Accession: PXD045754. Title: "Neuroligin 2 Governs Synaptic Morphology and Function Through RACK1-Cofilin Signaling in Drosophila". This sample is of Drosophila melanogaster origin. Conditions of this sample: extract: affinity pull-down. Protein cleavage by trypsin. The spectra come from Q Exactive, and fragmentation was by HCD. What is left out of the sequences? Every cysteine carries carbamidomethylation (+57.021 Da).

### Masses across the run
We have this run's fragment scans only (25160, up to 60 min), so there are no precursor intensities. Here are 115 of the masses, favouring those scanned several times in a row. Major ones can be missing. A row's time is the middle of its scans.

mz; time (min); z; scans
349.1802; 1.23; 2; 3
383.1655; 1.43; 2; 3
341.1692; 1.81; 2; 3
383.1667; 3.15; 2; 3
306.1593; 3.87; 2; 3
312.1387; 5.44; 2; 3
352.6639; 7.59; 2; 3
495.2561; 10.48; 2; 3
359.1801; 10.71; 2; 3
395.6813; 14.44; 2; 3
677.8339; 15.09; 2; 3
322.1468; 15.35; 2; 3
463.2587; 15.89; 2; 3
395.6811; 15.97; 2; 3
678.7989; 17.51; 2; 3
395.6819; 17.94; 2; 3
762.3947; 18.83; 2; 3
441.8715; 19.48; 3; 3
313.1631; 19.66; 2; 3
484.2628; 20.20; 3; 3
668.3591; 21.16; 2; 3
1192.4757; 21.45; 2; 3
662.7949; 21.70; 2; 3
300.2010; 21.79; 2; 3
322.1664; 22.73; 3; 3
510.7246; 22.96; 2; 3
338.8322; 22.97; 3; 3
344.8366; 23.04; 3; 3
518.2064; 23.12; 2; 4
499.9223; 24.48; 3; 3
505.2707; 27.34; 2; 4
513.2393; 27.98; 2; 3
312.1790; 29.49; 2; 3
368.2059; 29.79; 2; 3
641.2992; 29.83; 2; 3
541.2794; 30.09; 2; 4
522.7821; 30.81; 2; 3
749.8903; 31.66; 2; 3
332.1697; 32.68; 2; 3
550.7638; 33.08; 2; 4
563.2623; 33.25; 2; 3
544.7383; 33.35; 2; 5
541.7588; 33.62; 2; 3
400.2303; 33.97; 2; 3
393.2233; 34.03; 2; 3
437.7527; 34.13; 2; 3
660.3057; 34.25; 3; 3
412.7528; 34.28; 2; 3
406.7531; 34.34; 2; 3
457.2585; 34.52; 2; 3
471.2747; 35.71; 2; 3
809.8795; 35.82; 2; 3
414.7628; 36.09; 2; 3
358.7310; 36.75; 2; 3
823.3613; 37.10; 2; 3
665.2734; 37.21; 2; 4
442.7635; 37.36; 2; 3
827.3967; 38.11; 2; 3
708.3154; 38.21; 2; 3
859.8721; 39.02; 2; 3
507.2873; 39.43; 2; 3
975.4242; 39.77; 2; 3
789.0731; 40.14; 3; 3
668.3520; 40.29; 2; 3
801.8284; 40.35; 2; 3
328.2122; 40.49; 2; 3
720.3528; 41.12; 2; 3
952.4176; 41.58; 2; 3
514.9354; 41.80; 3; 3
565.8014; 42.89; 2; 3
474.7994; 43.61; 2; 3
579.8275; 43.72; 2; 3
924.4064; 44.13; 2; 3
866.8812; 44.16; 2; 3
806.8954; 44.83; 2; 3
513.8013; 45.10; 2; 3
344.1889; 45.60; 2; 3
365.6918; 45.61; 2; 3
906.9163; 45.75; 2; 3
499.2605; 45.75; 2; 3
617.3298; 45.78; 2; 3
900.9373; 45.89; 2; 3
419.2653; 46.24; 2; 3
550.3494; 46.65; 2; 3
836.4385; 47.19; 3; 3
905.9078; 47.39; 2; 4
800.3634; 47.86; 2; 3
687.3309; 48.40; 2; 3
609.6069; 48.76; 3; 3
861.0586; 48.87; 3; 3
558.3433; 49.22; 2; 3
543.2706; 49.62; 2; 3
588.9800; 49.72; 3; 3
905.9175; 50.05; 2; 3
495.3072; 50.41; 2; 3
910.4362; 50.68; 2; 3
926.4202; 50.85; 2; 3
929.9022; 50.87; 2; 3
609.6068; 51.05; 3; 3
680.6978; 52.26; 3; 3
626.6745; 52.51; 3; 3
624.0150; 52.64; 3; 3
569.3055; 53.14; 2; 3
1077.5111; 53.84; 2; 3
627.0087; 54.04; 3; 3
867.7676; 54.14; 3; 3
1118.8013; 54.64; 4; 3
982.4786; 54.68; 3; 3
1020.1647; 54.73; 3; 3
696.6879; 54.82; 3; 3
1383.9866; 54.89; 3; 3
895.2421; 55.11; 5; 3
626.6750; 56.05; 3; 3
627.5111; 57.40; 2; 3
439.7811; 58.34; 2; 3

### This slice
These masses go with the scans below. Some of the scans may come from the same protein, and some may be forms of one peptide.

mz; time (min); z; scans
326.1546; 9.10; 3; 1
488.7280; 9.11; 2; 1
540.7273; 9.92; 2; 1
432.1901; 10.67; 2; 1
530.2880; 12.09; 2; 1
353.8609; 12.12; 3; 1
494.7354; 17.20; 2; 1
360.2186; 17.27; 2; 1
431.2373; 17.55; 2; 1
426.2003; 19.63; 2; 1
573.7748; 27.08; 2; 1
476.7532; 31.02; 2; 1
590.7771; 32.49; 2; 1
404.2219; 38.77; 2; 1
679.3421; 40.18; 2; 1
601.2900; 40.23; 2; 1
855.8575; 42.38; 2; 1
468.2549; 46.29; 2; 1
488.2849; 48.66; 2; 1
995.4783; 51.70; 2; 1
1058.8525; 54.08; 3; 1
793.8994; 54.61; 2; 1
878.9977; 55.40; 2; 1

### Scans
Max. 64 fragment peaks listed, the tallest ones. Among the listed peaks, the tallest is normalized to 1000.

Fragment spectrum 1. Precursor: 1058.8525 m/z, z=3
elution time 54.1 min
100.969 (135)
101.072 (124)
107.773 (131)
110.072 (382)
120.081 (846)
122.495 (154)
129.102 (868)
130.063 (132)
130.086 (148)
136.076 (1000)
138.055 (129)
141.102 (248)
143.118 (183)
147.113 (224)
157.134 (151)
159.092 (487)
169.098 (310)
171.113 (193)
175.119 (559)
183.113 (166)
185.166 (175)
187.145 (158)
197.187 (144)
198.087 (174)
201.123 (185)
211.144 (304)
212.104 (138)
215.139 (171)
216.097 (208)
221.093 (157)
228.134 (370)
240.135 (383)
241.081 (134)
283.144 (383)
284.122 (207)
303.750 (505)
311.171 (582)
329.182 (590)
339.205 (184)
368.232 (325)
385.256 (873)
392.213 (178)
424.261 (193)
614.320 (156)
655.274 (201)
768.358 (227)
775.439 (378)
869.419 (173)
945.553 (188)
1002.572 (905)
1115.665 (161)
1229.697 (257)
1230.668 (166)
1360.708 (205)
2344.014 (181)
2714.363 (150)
Ion assignments: 175.119 y1, 385.256 y3, 775.439 y6, 945.553 y8, 1002.572 y9, 1115.665 y10, 1229.697 y11, 228.134 b2, 329.182 b3, 368.232 y3-NH3, 311.171 b3-H2O, 424.261 b4-H2O, 141.102 internal PA-CO, 143.118 internal IG-CO, 169.098 internal PA, 171.113 internal IG, 187.145 internal TI-CO, 198.087 internal NT-H2O, 211.144 internal LP, 212.104 internal NP, 215.139 internal TI, 216.097 internal NT, 284.122 internal PAD, 101.072 imm. Q, 136.076 imm. Y, 159.092 imm. W
Plausible peptides:
1. LNTIWVSCEGENPADQENIGAVNYLPIR isolated at M+2, 0.85
Protein: Sodium/potassium-transporting ATPase subunit beta-2 (nrv2, Q24048)

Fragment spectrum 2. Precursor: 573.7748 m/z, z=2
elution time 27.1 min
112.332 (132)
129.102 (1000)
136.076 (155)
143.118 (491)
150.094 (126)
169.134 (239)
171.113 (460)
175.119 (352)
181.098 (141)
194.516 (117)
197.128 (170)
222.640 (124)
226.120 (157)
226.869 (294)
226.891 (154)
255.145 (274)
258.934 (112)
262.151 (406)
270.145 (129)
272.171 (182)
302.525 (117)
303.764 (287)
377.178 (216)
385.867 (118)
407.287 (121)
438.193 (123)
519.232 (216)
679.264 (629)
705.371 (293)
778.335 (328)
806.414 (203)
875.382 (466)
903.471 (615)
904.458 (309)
Ion assignments: 175.119 y1, 272.171 y2, 519.232 y4, 679.264 y5, 778.335 y6, 438.193 y7²⁺, 171.113 b2, 875.382 b8, 255.145 y2-NH3, 143.118 a2
Plausible peptides:
1. GLTPVCSCPR, 0.99
Protein: Asperous, isoform A (aspr, Q9W5X1)

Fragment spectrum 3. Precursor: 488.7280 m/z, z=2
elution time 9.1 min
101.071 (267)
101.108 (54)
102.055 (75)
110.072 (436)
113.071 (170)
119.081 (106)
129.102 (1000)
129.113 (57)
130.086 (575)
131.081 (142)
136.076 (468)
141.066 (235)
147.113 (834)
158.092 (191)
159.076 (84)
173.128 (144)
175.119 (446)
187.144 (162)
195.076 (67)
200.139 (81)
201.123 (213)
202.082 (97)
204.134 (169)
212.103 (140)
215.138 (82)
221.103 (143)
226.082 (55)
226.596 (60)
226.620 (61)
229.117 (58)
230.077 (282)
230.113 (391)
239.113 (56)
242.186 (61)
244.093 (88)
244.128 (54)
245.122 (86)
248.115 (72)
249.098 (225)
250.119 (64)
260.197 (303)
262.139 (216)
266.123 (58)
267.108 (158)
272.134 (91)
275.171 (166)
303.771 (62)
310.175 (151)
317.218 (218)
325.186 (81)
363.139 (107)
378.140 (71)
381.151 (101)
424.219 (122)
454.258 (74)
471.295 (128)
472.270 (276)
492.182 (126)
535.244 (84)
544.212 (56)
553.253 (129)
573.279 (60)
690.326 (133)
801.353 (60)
Ion assignments: 147.113 y1, 310.175 y2, 424.219 y3, 553.253 y4, 690.326 y5, 159.076 b2, 129.102 y1-H2O, 130.086 y1-NH3, 535.244 y4-H2O, 801.353 y6-NH3, 141.066 b2-H2O, 131.081 a2, 363.139 internal HEN-H2O, 381.151 internal HEN, 544.212 internal HENY, 101.071 imm. Q, 101.108 imm. K, 102.055 imm. E, 110.072 imm. H, 136.076 imm. Y
Plausible peptides:
1. GTQHENYK, 0.99
Protein: Sodium/potassium-transporting ATPase subunit beta-2 (nrv2, Q24048)

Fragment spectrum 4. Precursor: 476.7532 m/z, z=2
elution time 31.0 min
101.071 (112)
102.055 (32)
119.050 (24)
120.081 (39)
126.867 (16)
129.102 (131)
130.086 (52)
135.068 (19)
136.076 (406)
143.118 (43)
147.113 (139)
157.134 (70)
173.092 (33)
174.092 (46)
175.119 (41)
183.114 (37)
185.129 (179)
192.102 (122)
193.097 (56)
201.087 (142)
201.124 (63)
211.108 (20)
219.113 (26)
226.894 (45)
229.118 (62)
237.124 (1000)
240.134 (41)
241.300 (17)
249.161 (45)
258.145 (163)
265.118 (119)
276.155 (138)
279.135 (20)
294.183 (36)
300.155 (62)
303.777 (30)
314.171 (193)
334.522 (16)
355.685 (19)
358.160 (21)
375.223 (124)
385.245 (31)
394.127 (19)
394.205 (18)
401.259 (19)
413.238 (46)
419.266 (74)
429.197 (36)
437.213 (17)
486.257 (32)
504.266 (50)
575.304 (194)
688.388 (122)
Ion assignments: 147.113 y1, 276.155 y2, 375.223 y3, 504.266 y4, 575.304 y5, 688.388 y6, 265.118 b2, 129.102 y1-H2O, 130.086 y1-NH3, 258.145 y2-H2O, 486.257 y4-H2O, 237.124 a2, 157.134 internal IA-CO, 173.092 internal AE-CO, 185.129 internal IA, 201.087 internal AE, 201.124 internal EV-CO, 211.108 internal EV-H2O, 229.118 internal EV, 300.155 internal AEV, 314.171 internal IAE, 358.160 internal EVE, 413.238 internal IAEV, 429.197 internal AEVE, 102.055 imm. E, 136.076 imm. Y
Plausible peptides:
1. TYIAEVEK, 0.99
Protein: Sodium/potassium-transporting ATPase subunit beta-2 (nrv2, Q24048)

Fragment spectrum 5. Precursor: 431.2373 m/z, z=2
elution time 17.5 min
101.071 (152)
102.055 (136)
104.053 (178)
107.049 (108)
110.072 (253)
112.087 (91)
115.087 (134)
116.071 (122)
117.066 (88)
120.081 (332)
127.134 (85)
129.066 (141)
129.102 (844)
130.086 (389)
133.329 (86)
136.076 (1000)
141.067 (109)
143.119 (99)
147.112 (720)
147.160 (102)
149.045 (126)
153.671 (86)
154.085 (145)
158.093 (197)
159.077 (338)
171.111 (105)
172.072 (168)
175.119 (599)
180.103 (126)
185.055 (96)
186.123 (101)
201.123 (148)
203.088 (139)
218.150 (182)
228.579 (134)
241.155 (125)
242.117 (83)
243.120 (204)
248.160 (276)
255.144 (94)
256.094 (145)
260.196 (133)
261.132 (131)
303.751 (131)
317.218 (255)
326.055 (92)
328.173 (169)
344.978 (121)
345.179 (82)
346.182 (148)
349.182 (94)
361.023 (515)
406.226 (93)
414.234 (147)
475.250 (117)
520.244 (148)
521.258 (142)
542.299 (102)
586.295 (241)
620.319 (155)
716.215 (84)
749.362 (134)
Ion assignments: 147.112 y1, 248.160 y2, 406.226 y4, 521.258 y5, 261.132 y5²⁺, 620.319 y6, 129.066 b2, 129.102 y1-H2O, 130.086 y1-NH3, 101.071 a2
Plausible peptides:
1. GAIVDSATK, 0.99
Protein: Ankyrin 2, isoform U (Ank2, M9MRX4)

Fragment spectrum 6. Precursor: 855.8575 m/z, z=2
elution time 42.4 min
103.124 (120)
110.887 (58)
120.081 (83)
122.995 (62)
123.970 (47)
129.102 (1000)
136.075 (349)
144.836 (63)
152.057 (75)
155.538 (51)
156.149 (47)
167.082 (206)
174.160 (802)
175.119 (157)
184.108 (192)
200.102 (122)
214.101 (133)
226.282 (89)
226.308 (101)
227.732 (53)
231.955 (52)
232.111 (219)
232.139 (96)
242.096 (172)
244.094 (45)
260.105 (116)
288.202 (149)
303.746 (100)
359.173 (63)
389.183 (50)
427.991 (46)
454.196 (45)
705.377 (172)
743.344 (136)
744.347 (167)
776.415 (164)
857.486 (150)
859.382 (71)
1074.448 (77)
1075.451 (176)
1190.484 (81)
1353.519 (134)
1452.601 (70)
Ion assignments: 175.119 y1, 232.139 y2, 743.344 y6, 1074.448 y9, 260.105 b2, 359.173 b3, 242.096 b2-H2O, 232.111 a2, 120.081 imm. F, 136.075 imm. Y
Plausible peptides:
1. QMVYDSEDNSYFGR, 0.90
Protein: Sodium/potassium-transporting ATPase subunit beta-2 (nrv2, Q24048)

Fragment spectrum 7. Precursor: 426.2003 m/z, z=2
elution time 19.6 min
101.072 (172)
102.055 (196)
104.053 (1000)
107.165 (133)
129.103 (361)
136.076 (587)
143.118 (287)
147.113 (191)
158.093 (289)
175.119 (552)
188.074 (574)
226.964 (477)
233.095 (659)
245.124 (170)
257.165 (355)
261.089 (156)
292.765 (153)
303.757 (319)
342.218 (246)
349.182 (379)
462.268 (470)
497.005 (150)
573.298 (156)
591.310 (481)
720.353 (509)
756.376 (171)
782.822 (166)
Ion assignments: 175.119 y1, 349.182 y3, 462.268 y4, 591.310 y5, 720.353 y6, 261.089 b2, 158.093 y1-NH3, 245.124 y2-NH3, 573.298 y5-H2O, 233.095 a2, 102.055 imm. E, 104.053 imm. M
Plausible peptides:
1. MEELSSR, 0.99
Protein: Protein deacetylase HDAC6 (HDAC6, M9PJN5)

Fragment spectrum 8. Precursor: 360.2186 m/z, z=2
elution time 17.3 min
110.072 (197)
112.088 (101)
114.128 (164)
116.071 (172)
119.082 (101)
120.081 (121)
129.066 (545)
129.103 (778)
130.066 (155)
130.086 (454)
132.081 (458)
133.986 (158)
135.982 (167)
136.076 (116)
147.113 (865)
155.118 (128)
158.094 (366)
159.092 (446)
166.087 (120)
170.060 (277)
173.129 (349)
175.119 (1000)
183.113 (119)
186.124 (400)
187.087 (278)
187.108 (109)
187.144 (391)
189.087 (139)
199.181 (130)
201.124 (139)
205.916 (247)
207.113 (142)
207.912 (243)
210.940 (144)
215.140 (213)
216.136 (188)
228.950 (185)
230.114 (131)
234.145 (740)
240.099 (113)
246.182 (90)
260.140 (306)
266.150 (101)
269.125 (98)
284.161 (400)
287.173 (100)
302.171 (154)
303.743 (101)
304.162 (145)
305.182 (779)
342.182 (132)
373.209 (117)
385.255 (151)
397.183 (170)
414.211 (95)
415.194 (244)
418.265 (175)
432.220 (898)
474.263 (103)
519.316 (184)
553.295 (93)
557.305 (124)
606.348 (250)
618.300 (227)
Ion assignments: 147.113 y1, 234.145 y2, 305.182 y3, 418.265 y4, 519.316 y5, 606.348 y6, 201.124 b2, 302.171 b3, 129.103 y1-H2O, 130.086 y1-NH3, 216.136 y2-H2O, 287.173 y3-H2O, 183.113 b2-H2O, 284.161 b3-H2O, 173.129 a2, 373.209 internal STIA
Plausible peptides:
1. LSTIASK, 0.99
Protein: Presequence protease, mitochondrial (CG3107, Q9V9E3)

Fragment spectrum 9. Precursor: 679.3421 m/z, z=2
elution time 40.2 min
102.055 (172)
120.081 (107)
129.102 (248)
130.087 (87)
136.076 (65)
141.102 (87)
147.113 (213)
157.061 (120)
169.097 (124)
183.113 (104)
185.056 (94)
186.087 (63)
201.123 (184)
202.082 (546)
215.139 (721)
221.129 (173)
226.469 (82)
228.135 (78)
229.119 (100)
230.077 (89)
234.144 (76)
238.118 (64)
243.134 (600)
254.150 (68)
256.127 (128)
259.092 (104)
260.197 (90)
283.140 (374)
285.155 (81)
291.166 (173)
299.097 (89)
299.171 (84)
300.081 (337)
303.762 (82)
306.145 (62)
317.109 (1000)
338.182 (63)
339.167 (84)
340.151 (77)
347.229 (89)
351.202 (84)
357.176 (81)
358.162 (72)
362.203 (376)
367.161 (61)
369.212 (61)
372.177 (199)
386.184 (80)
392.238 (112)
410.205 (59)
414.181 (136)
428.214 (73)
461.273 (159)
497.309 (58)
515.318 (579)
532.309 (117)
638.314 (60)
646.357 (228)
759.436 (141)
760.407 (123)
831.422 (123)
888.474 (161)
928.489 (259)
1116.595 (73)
Ion assignments: 147.113 y1, 260.197 y2, 347.229 y3, 515.318 y5, 646.357 y6, 760.407 y7, 928.489 y9, 202.082 b2, 317.109 b3, 129.102 y1-H2O, 130.087 y1-NH3, 497.309 y5-H2O, 185.056 b2-NH3, 299.097 b3-H2O, 300.081 b3-NH3, 238.118 internal PAS-H2O, 256.127 internal PAS, 283.140 internal PAN, 369.212 internal PASL, 414.181 internal PANM
Plausible peptides:
1. SNDLPANMPASLK, 0.99
Protein: Sodium/potassium-transporting ATPase subunit beta-2 (nrv2, Q24048)
Another precursor seems to contribute: LEEVELNAVAGSK (2+, m/z 679.86): 234.144 y2, 243.134 b2, 291.166 y3, 362.203 y4, 372.177 b3, 461.273 y5, 532.309 y6, 759.436 y8, 888.474 y9, 1116.595 y11

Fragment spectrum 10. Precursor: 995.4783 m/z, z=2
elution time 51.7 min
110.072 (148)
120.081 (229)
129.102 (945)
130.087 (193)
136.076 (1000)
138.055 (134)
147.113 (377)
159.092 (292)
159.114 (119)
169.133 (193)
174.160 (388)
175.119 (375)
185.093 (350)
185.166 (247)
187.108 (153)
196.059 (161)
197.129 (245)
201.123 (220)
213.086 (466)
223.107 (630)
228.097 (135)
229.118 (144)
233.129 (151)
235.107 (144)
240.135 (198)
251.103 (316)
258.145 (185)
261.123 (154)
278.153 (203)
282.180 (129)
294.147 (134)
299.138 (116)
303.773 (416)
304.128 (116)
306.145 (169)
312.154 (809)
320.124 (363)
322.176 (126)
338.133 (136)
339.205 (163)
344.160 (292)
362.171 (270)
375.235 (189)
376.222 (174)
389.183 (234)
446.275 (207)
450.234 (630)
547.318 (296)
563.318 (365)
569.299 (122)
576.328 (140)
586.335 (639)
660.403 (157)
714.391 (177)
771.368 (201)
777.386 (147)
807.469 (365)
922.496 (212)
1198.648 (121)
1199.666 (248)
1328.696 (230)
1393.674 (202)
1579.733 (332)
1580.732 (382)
Ion assignments: 175.119 y1, 375.235 y3, 446.275 y4, 547.318 y5, 660.403 y6, 807.469 y7, 922.496 y8, 1393.674 y12, 1579.733 y14, 213.086 b2, 312.154 b3, 294.147 b3-H2O, 450.234 b5-H2O, 185.093 a2, 120.081 imm. F, 1580.732 y14 isotope
Plausible peptides:
1. DPVVGENNNEDFLTASLR, 0.99
Protein: Protein deacetylase HDAC6 (HDAC6, M9PJN5)

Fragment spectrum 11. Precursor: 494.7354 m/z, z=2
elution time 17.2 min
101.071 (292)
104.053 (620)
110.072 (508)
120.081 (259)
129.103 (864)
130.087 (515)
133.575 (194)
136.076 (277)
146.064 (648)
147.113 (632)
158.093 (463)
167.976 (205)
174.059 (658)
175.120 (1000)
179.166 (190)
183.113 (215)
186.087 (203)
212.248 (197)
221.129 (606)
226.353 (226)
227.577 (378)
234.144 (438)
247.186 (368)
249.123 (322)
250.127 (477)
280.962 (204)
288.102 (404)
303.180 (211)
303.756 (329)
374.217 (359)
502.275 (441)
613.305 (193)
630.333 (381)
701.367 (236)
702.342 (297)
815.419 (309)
Ion assignments: 175.120 y1, 303.180 y2, 374.217 y3, 502.275 y4, 630.333 y5, 701.367 y6, 815.419 y7, 174.059 b1, 288.102 b2, 158.093 y1-NH3, 613.305 y5-NH3, 146.064 a1, 186.087 internal NA, 101.071 imm. Q, 104.053 imm. M
Plausible peptides:
1. [+42.0106]-MNAQQAQR, 0.99
Protein: V-type proton ATPase subunit B (Vha55, P31409)

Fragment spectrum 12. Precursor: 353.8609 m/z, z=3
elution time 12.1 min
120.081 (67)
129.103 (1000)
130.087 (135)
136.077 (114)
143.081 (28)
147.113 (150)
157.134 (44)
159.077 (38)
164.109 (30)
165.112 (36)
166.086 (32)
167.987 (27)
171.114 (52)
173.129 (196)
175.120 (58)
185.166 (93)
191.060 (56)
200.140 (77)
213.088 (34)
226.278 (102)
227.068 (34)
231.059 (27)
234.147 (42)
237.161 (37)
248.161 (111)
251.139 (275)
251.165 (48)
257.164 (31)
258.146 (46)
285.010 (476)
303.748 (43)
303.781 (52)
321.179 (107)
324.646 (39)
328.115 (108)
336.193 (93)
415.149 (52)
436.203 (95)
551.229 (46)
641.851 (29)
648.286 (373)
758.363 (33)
Ion assignments: 147.113 y1, 234.147 y2, 321.179 y3, 436.203 y4, 551.229 y5, 648.286 y6, 324.646 y6²⁺, 129.103 y1-H2O, 130.087 y1-NH3, 758.363 y7-H2O, 185.166 a2, 328.115 internal PDD, 415.149 internal PDDS
Plausible peptides:
1. VLAKPDDSSK, 0.99
Protein: Ankyrin 2, isoform U (Ank2, M9MRX4)

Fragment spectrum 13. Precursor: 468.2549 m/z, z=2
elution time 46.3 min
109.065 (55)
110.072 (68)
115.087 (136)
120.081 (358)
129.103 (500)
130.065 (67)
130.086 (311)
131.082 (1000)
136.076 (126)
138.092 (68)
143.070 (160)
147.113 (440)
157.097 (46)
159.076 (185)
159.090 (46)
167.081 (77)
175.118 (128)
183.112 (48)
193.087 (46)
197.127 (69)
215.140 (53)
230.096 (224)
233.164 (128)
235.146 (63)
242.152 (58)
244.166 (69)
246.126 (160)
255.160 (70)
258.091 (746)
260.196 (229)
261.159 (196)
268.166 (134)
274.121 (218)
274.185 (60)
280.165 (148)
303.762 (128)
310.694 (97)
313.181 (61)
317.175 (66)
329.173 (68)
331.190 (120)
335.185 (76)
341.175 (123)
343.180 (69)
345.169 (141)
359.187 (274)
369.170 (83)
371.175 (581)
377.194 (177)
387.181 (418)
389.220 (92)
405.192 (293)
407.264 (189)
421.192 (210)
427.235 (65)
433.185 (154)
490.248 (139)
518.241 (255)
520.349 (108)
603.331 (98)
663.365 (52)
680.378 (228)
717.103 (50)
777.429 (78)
Ion assignments: 147.113 y1, 260.196 y2, 407.264 y3, 520.349 y4, 680.378 y5, 777.429 y6, 389.220 y6²⁺, 159.076 b2, 129.103 y1-H2O, 130.086 y1-NH3, 131.082 a2, 371.175 internal PCI, 421.192 internal CIF, 518.241 internal PCIF, 120.081 imm. F
Plausible peptides:
1. SAPCIFLK, 0.99
Protein: Sodium/potassium-transporting ATPase subunit beta-2 (nrv2, Q24048)

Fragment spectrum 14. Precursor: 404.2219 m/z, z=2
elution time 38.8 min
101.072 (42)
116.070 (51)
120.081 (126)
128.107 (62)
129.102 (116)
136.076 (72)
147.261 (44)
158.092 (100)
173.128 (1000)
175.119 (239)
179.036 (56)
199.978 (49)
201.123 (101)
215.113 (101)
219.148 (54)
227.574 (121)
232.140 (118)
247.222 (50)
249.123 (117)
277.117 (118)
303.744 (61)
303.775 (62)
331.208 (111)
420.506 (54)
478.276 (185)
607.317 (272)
Ion assignments: 175.119 y1, 232.140 y2, 331.208 y3, 478.276 y4, 607.317 y5, 201.123 b2, 158.092 y1-NH3, 215.113 y2-NH3, 173.128 a2, 249.123 internal EF-CO, 277.117 internal EF, 120.081 imm. F
Plausible peptides:
1. SLEFVGR, 0.99
Protein: Protein deacetylase HDAC6 (HDAC6, M9PJN5)

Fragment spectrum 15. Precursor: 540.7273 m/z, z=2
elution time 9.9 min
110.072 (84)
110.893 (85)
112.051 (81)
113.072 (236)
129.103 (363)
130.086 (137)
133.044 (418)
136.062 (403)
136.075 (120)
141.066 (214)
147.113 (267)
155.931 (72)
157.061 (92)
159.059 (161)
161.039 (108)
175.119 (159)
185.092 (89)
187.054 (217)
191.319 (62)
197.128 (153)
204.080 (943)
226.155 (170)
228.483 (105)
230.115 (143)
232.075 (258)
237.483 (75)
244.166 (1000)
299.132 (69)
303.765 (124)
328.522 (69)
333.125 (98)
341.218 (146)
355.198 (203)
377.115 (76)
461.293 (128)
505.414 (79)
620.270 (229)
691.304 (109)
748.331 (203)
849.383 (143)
Ion assignments: 147.113 y1, 244.166 y2, 620.270 y5, 691.304 y6, 748.331 y7, 849.383 y8, 232.075 b2, 333.125 b3, 129.103 y1-H2O, 130.086 y1-NH3, 226.155 y2-H2O, 355.198 y3-H2O, 133.044 a1, 204.080 a2, 230.115 internal ATG, 377.115 internal SCE
Plausible peptides:
1. CATGASCEPK, 0.99
Protein: Asperous, isoform A (aspr, Q9W5X1)

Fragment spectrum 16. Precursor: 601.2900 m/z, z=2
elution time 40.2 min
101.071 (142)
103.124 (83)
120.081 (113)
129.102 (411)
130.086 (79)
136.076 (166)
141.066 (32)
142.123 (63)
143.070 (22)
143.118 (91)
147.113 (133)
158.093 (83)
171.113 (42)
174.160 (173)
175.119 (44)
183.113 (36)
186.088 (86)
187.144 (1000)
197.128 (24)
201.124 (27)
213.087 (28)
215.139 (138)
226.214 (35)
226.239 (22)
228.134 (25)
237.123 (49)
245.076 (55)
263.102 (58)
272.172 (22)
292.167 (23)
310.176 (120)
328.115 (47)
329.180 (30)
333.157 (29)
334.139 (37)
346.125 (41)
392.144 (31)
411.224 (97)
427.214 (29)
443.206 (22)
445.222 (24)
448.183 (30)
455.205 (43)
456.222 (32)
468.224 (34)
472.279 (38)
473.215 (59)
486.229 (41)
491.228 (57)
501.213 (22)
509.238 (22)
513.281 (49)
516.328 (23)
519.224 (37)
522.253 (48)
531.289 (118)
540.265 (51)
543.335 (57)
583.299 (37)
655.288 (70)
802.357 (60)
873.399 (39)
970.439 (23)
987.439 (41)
Ion assignments: 147.113 y1, 310.176 y2, 411.224 y3, 540.265 y4, 655.288 y5, 802.357 y6, 873.399 y7, 987.439 y8, 215.139 b2, 329.180 b3, 129.102 y1-H2O, 130.086 y1-NH3, 292.167 y2-H2O, 522.253 y4-H2O, 197.128 b2-H2O, 187.144 a2, 158.093 internal NA-CO, 186.088 internal NA, 228.134 internal LN, 245.076 internal DE, 263.102 internal FD, 328.115 internal DET-H2O, 333.157 internal NAF, 334.139 internal AFD, 346.125 internal DET, 392.144 internal FDE, 448.183 internal NAFD, 120.081 imm. F, 136.076 imm. Y
Plausible peptides:
1. TLNAFDETYK, 0.99
Protein: Presequence protease, mitochondrial (CG3107, Q9V9E3)

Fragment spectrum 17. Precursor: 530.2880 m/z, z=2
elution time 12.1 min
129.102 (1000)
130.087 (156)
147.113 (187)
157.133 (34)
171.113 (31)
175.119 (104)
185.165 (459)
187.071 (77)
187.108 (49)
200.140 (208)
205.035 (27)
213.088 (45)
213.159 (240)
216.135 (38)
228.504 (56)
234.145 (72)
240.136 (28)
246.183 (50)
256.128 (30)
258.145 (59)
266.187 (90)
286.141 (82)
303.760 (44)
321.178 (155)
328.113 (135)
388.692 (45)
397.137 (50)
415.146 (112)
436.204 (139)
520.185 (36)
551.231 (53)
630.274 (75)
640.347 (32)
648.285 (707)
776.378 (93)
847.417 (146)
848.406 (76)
Same neutral mass as scan 12, in a different charge state and at about the same time. Recurring here: scan 12's y1, y2, y3, y4, y5 and y6.
Ion assignments: 147.113 y1, 234.145 y2, 321.178 y3, 436.204 y4, 551.231 y5, 648.285 y6, 776.378 y7, 388.692 y7²⁺, 847.417 y8, 213.159 b2, 129.102 y1-H2O, 130.087 y1-NH3, 216.135 y2-H2O, 630.274 y6-H2O, 266.187 b3-H2O, 185.165 a2, 200.140 internal AK, 213.088 internal PD, 328.113 internal PDD, 415.146 internal PDDS
Plausible peptides:
1. VLAKPDDSSK, 0.99
Protein: Ankyrin 2, isoform U (Ank2, M9MRX4)

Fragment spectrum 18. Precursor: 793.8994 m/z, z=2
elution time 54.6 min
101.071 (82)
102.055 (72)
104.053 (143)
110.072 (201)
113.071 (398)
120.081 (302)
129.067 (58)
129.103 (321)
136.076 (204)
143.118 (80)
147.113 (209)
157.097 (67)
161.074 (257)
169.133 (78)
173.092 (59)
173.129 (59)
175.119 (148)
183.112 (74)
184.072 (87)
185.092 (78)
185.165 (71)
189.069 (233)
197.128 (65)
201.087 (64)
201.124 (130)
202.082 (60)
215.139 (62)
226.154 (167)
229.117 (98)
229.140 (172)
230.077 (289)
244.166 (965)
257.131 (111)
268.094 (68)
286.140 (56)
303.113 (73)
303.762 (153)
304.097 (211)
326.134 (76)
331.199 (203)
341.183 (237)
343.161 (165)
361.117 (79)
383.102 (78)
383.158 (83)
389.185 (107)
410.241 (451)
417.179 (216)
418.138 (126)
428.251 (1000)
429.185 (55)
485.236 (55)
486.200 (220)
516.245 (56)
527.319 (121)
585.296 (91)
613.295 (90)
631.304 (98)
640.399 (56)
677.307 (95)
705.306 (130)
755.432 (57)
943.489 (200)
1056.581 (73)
Ion assignments: 147.113 y1, 244.166 y2, 331.199 y3, 428.251 y4, 527.319 y5, 640.399 y6, 755.432 y7, 943.489 y9, 1056.581 y10, 189.069 b2, 303.113 b3, 418.138 b4, 129.103 y1-H2O, 226.154 y2-H2O, 410.241 y4-H2O, 161.074 a2, 157.097 internal PS-CO, 169.133 internal VP-CO, 185.092 internal PS, 197.128 internal VP, 201.124 internal DL-CO, 202.082 internal ND-CO, 229.117 internal DL, 230.077 internal ND, 304.097 internal GMD, 343.161 internal NDL, 361.117 internal MND, 417.179 internal LGMD, 104.053 imm. M
Plausible peptides:
1. GMNDLLGMDLVPSPK, 0.99
Protein: Cytochrome c oxidase subunit 5A, mitochondrial (COX5A, Q94514)

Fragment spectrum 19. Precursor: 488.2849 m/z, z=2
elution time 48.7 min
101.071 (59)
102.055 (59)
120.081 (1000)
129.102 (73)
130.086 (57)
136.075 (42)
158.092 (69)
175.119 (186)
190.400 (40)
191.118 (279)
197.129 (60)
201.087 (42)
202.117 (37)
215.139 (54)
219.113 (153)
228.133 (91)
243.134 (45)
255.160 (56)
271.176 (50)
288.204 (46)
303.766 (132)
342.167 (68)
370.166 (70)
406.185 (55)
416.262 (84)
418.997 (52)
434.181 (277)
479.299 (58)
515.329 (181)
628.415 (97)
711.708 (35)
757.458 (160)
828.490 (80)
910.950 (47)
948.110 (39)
Ion assignments: 175.119 y1, 288.204 y2, 416.262 y3, 515.329 y4, 628.415 y5, 757.458 y6, 828.490 y7, 219.113 b2, 158.092 y1-NH3, 271.176 y2-NH3, 191.118 a2, 201.087 internal AE, 215.139 internal EI-CO, 228.133 internal VQ, 243.134 internal EI, 101.071 imm. Q, 102.055 imm. E, 120.081 imm. F
Plausible peptides:
1. FAEIVQLR, 0.99
Protein: V-type proton ATPase subunit B (Vha55, P31409)

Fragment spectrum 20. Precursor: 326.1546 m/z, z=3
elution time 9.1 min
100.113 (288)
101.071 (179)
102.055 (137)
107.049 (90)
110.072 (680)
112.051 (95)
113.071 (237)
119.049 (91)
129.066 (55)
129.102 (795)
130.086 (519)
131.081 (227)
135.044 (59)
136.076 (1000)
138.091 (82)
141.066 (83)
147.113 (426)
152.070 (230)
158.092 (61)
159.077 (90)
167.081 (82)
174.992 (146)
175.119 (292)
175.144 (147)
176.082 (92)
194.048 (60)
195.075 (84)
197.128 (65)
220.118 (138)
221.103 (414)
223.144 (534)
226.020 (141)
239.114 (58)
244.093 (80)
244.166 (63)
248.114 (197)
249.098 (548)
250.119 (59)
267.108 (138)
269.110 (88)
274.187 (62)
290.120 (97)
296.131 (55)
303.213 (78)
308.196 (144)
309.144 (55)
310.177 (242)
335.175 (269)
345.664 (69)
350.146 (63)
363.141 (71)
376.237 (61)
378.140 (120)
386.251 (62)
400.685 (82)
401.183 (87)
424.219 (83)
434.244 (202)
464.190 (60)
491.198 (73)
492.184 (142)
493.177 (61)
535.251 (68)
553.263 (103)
Same neutral mass as scan 3, at another charge and at about the same time. Recurring here: scan 3's b2, y1, y2, y3 and y4.
Ion assignments: 147.113 y1, 310.177 y2, 424.219 y3, 553.263 y4, 345.664 y5²⁺, 159.077 b2, 129.102 y1-H2O, 130.086 y1-NH3, 535.251 y4-H2O, 400.685 y6-H2O²⁺, 401.183 y6-NH3²⁺, 141.066 b2-H2O, 131.081 a2, 101.071 imm. Q, 102.055 imm. E, 110.072 imm. H, 136.076 imm. Y
Plausible peptides:
1. GTQHENYK, 0.99
Protein: Sodium/potassium-transporting ATPase subunit beta-2 (nrv2, Q24048)

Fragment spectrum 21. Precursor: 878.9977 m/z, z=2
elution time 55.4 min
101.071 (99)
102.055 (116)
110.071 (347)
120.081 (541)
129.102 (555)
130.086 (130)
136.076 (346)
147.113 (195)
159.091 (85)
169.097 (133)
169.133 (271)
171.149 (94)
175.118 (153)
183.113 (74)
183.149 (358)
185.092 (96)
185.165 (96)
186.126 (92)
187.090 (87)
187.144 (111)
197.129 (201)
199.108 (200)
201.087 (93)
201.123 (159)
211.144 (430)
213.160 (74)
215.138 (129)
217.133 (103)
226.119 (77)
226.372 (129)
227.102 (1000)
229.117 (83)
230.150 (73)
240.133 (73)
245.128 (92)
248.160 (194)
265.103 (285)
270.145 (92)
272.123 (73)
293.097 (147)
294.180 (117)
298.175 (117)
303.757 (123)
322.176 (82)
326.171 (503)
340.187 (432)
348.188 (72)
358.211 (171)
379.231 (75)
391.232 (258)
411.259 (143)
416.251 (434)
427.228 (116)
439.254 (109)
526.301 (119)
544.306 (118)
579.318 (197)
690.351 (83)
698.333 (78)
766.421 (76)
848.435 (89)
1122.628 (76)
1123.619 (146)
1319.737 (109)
Ion assignments: 147.113 y1, 248.160 y2, 416.251 y4, 579.318 y5, 1122.628 y10, 211.144 b2, 340.187 b3, 439.254 b4, 129.102 y1-H2O, 130.086 y1-NH3, 230.150 y2-H2O, 322.176 b3-H2O, 183.149 a2, 411.259 a4, 270.145 internal PAT, 294.180 internal PVP, 326.171 internal PEV, 358.211 internal PLF, 102.055 imm. E, 120.081 imm. F, 136.076 imm. Y
Plausible peptides:
1. IPEVPVPLFSVYPATK, 0.99
Protein: GH05294p (rdhB, Q9VD30)

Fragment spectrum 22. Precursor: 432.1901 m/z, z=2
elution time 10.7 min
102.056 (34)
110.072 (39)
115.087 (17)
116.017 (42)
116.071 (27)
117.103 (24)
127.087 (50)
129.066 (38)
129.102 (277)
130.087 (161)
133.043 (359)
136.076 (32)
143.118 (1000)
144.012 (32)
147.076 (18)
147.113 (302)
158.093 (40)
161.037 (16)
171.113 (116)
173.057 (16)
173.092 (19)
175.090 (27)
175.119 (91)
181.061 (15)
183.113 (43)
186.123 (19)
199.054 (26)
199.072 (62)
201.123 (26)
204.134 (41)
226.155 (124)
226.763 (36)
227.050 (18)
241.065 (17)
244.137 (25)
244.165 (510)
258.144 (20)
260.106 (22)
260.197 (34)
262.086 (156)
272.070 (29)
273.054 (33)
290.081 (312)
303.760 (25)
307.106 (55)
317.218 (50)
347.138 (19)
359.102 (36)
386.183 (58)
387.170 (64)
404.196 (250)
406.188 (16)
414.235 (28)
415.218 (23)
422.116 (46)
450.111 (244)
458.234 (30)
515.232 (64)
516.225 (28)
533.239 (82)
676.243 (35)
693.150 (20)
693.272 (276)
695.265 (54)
Ion assignments: 147.113 y1, 244.165 y2, 404.196 y3, 533.239 y4, 693.272 y5, 347.138 y5²⁺, 171.113 b2, 129.102 y1-H2O, 130.087 y1-NH3, 226.155 y2-H2O, 386.183 y3-H2O, 387.170 y3-NH3, 515.232 y4-H2O, 676.243 y5-NH3, 143.118 a2, 260.106 internal VC, 262.086 internal CE-CO, 272.070 internal CE-H2O, 290.081 internal CE, 450.111 internal CEC, 102.056 imm. E, 133.043 imm. C(cam)
Plausible peptides:
1. AVCECPK, 0.99
Protein: Asperous, isoform A (aspr, Q9W5X1)

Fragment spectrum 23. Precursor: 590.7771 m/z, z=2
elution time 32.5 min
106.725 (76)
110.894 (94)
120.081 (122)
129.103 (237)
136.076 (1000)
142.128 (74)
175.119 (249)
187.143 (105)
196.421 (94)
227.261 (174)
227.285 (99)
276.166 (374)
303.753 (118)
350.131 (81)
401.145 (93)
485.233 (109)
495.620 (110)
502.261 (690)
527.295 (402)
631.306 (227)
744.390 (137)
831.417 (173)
Ion assignments: 175.119 y1, 276.166 y2, 502.261 y4, 631.306 y5, 744.390 y6, 831.417 y7, 350.131 b3, 485.233 y4-NH3, 136.076 imm. Y
Plausible peptides:
1. EGYSLEPETR, 0.99
Protein: HL01444p (NimB2, Q7KTA1)

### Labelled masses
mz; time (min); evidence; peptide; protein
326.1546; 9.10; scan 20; GTQHENYK; nrv2
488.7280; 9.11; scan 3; GTQHENYK; nrv2
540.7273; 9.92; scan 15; CATGASCEPK; aspr
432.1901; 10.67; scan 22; AVCECPK; aspr
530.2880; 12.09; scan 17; VLAKPDDSSK; Ank2
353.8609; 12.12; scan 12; VLAKPDDSSK; Ank2
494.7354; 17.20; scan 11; [+42.0106]-MNAQQAQR; Vha55
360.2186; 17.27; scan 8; LSTIASK; CG3107
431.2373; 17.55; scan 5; GAIVDSATK; Ank2
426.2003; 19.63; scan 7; MEELSSR; HDAC6
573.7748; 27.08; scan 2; GLTPVCSCPR; aspr
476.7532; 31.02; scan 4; TYIAEVEK; nrv2
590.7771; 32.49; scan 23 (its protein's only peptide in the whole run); EGYSLEPETR; NimB2 (rests on one peptide)
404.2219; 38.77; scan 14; SLEFVGR; HDAC6
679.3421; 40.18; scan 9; SNDLPANMPASLK; nrv2
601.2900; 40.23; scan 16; TLNAFDETYK; CG3107
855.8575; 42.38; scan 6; QMVYDSEDNSYFGR; nrv2
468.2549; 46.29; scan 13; SAPCIFLK; nrv2
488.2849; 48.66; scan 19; FAEIVQLR; Vha55
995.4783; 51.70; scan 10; DPVVGENNNEDFLTASLR; HDAC6
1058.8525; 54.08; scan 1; LNTIWVSCEGENPADQENIGAVNYLPIR isolated at M+2; nrv2
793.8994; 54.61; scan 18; GMNDLLGMDLVPSPK; COX5A
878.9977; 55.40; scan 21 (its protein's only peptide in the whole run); IPEVPVPLFSVYPATK; rdhB (rests on one peptide)

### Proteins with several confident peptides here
- Scans 1, 3, 4, 6, 9, 13 and 20: 6 peptides of Sodium/potassium-transporting ATPase subunit beta-2 (nrv2, Q24048). These scans cover residues 30-43, 117-124, 186-193, 208-228 and 234-261 of its 323 residues.
- Scans 2, 15 and 22: 3 peptides of Asperous, isoform A (aspr, Q9W5X1). These scans cover residues 247-253, 303-312 and 400-409 of its 441 residues.
- Scans 5, 12 and 17: 2 peptides of Ankyrin 2, isoform U (Ank2, M9MRX4). These scans cover residues 67-75 and 3424-3433 of its 13559 residues.
- Scans 7, 10 and 14: 3 peptides of Protein deacetylase HDAC6 (HDAC6, M9PJN5). These scans cover residues 185-191, 893-899 and 904-921 of its 1179 residues.
- Scans 8 and 16: 2 peptides of Presequence protease, mitochondrial (CG3107, Q9V9E3). These scans cover residues 789-795 and 923-932 of its 1034 residues.
- Scans 11 and 19: 2 peptides of V-type proton ATPase subunit B (Vha55, P31409). These scans cover residues 1-8 and 47-54 of its 490 residues.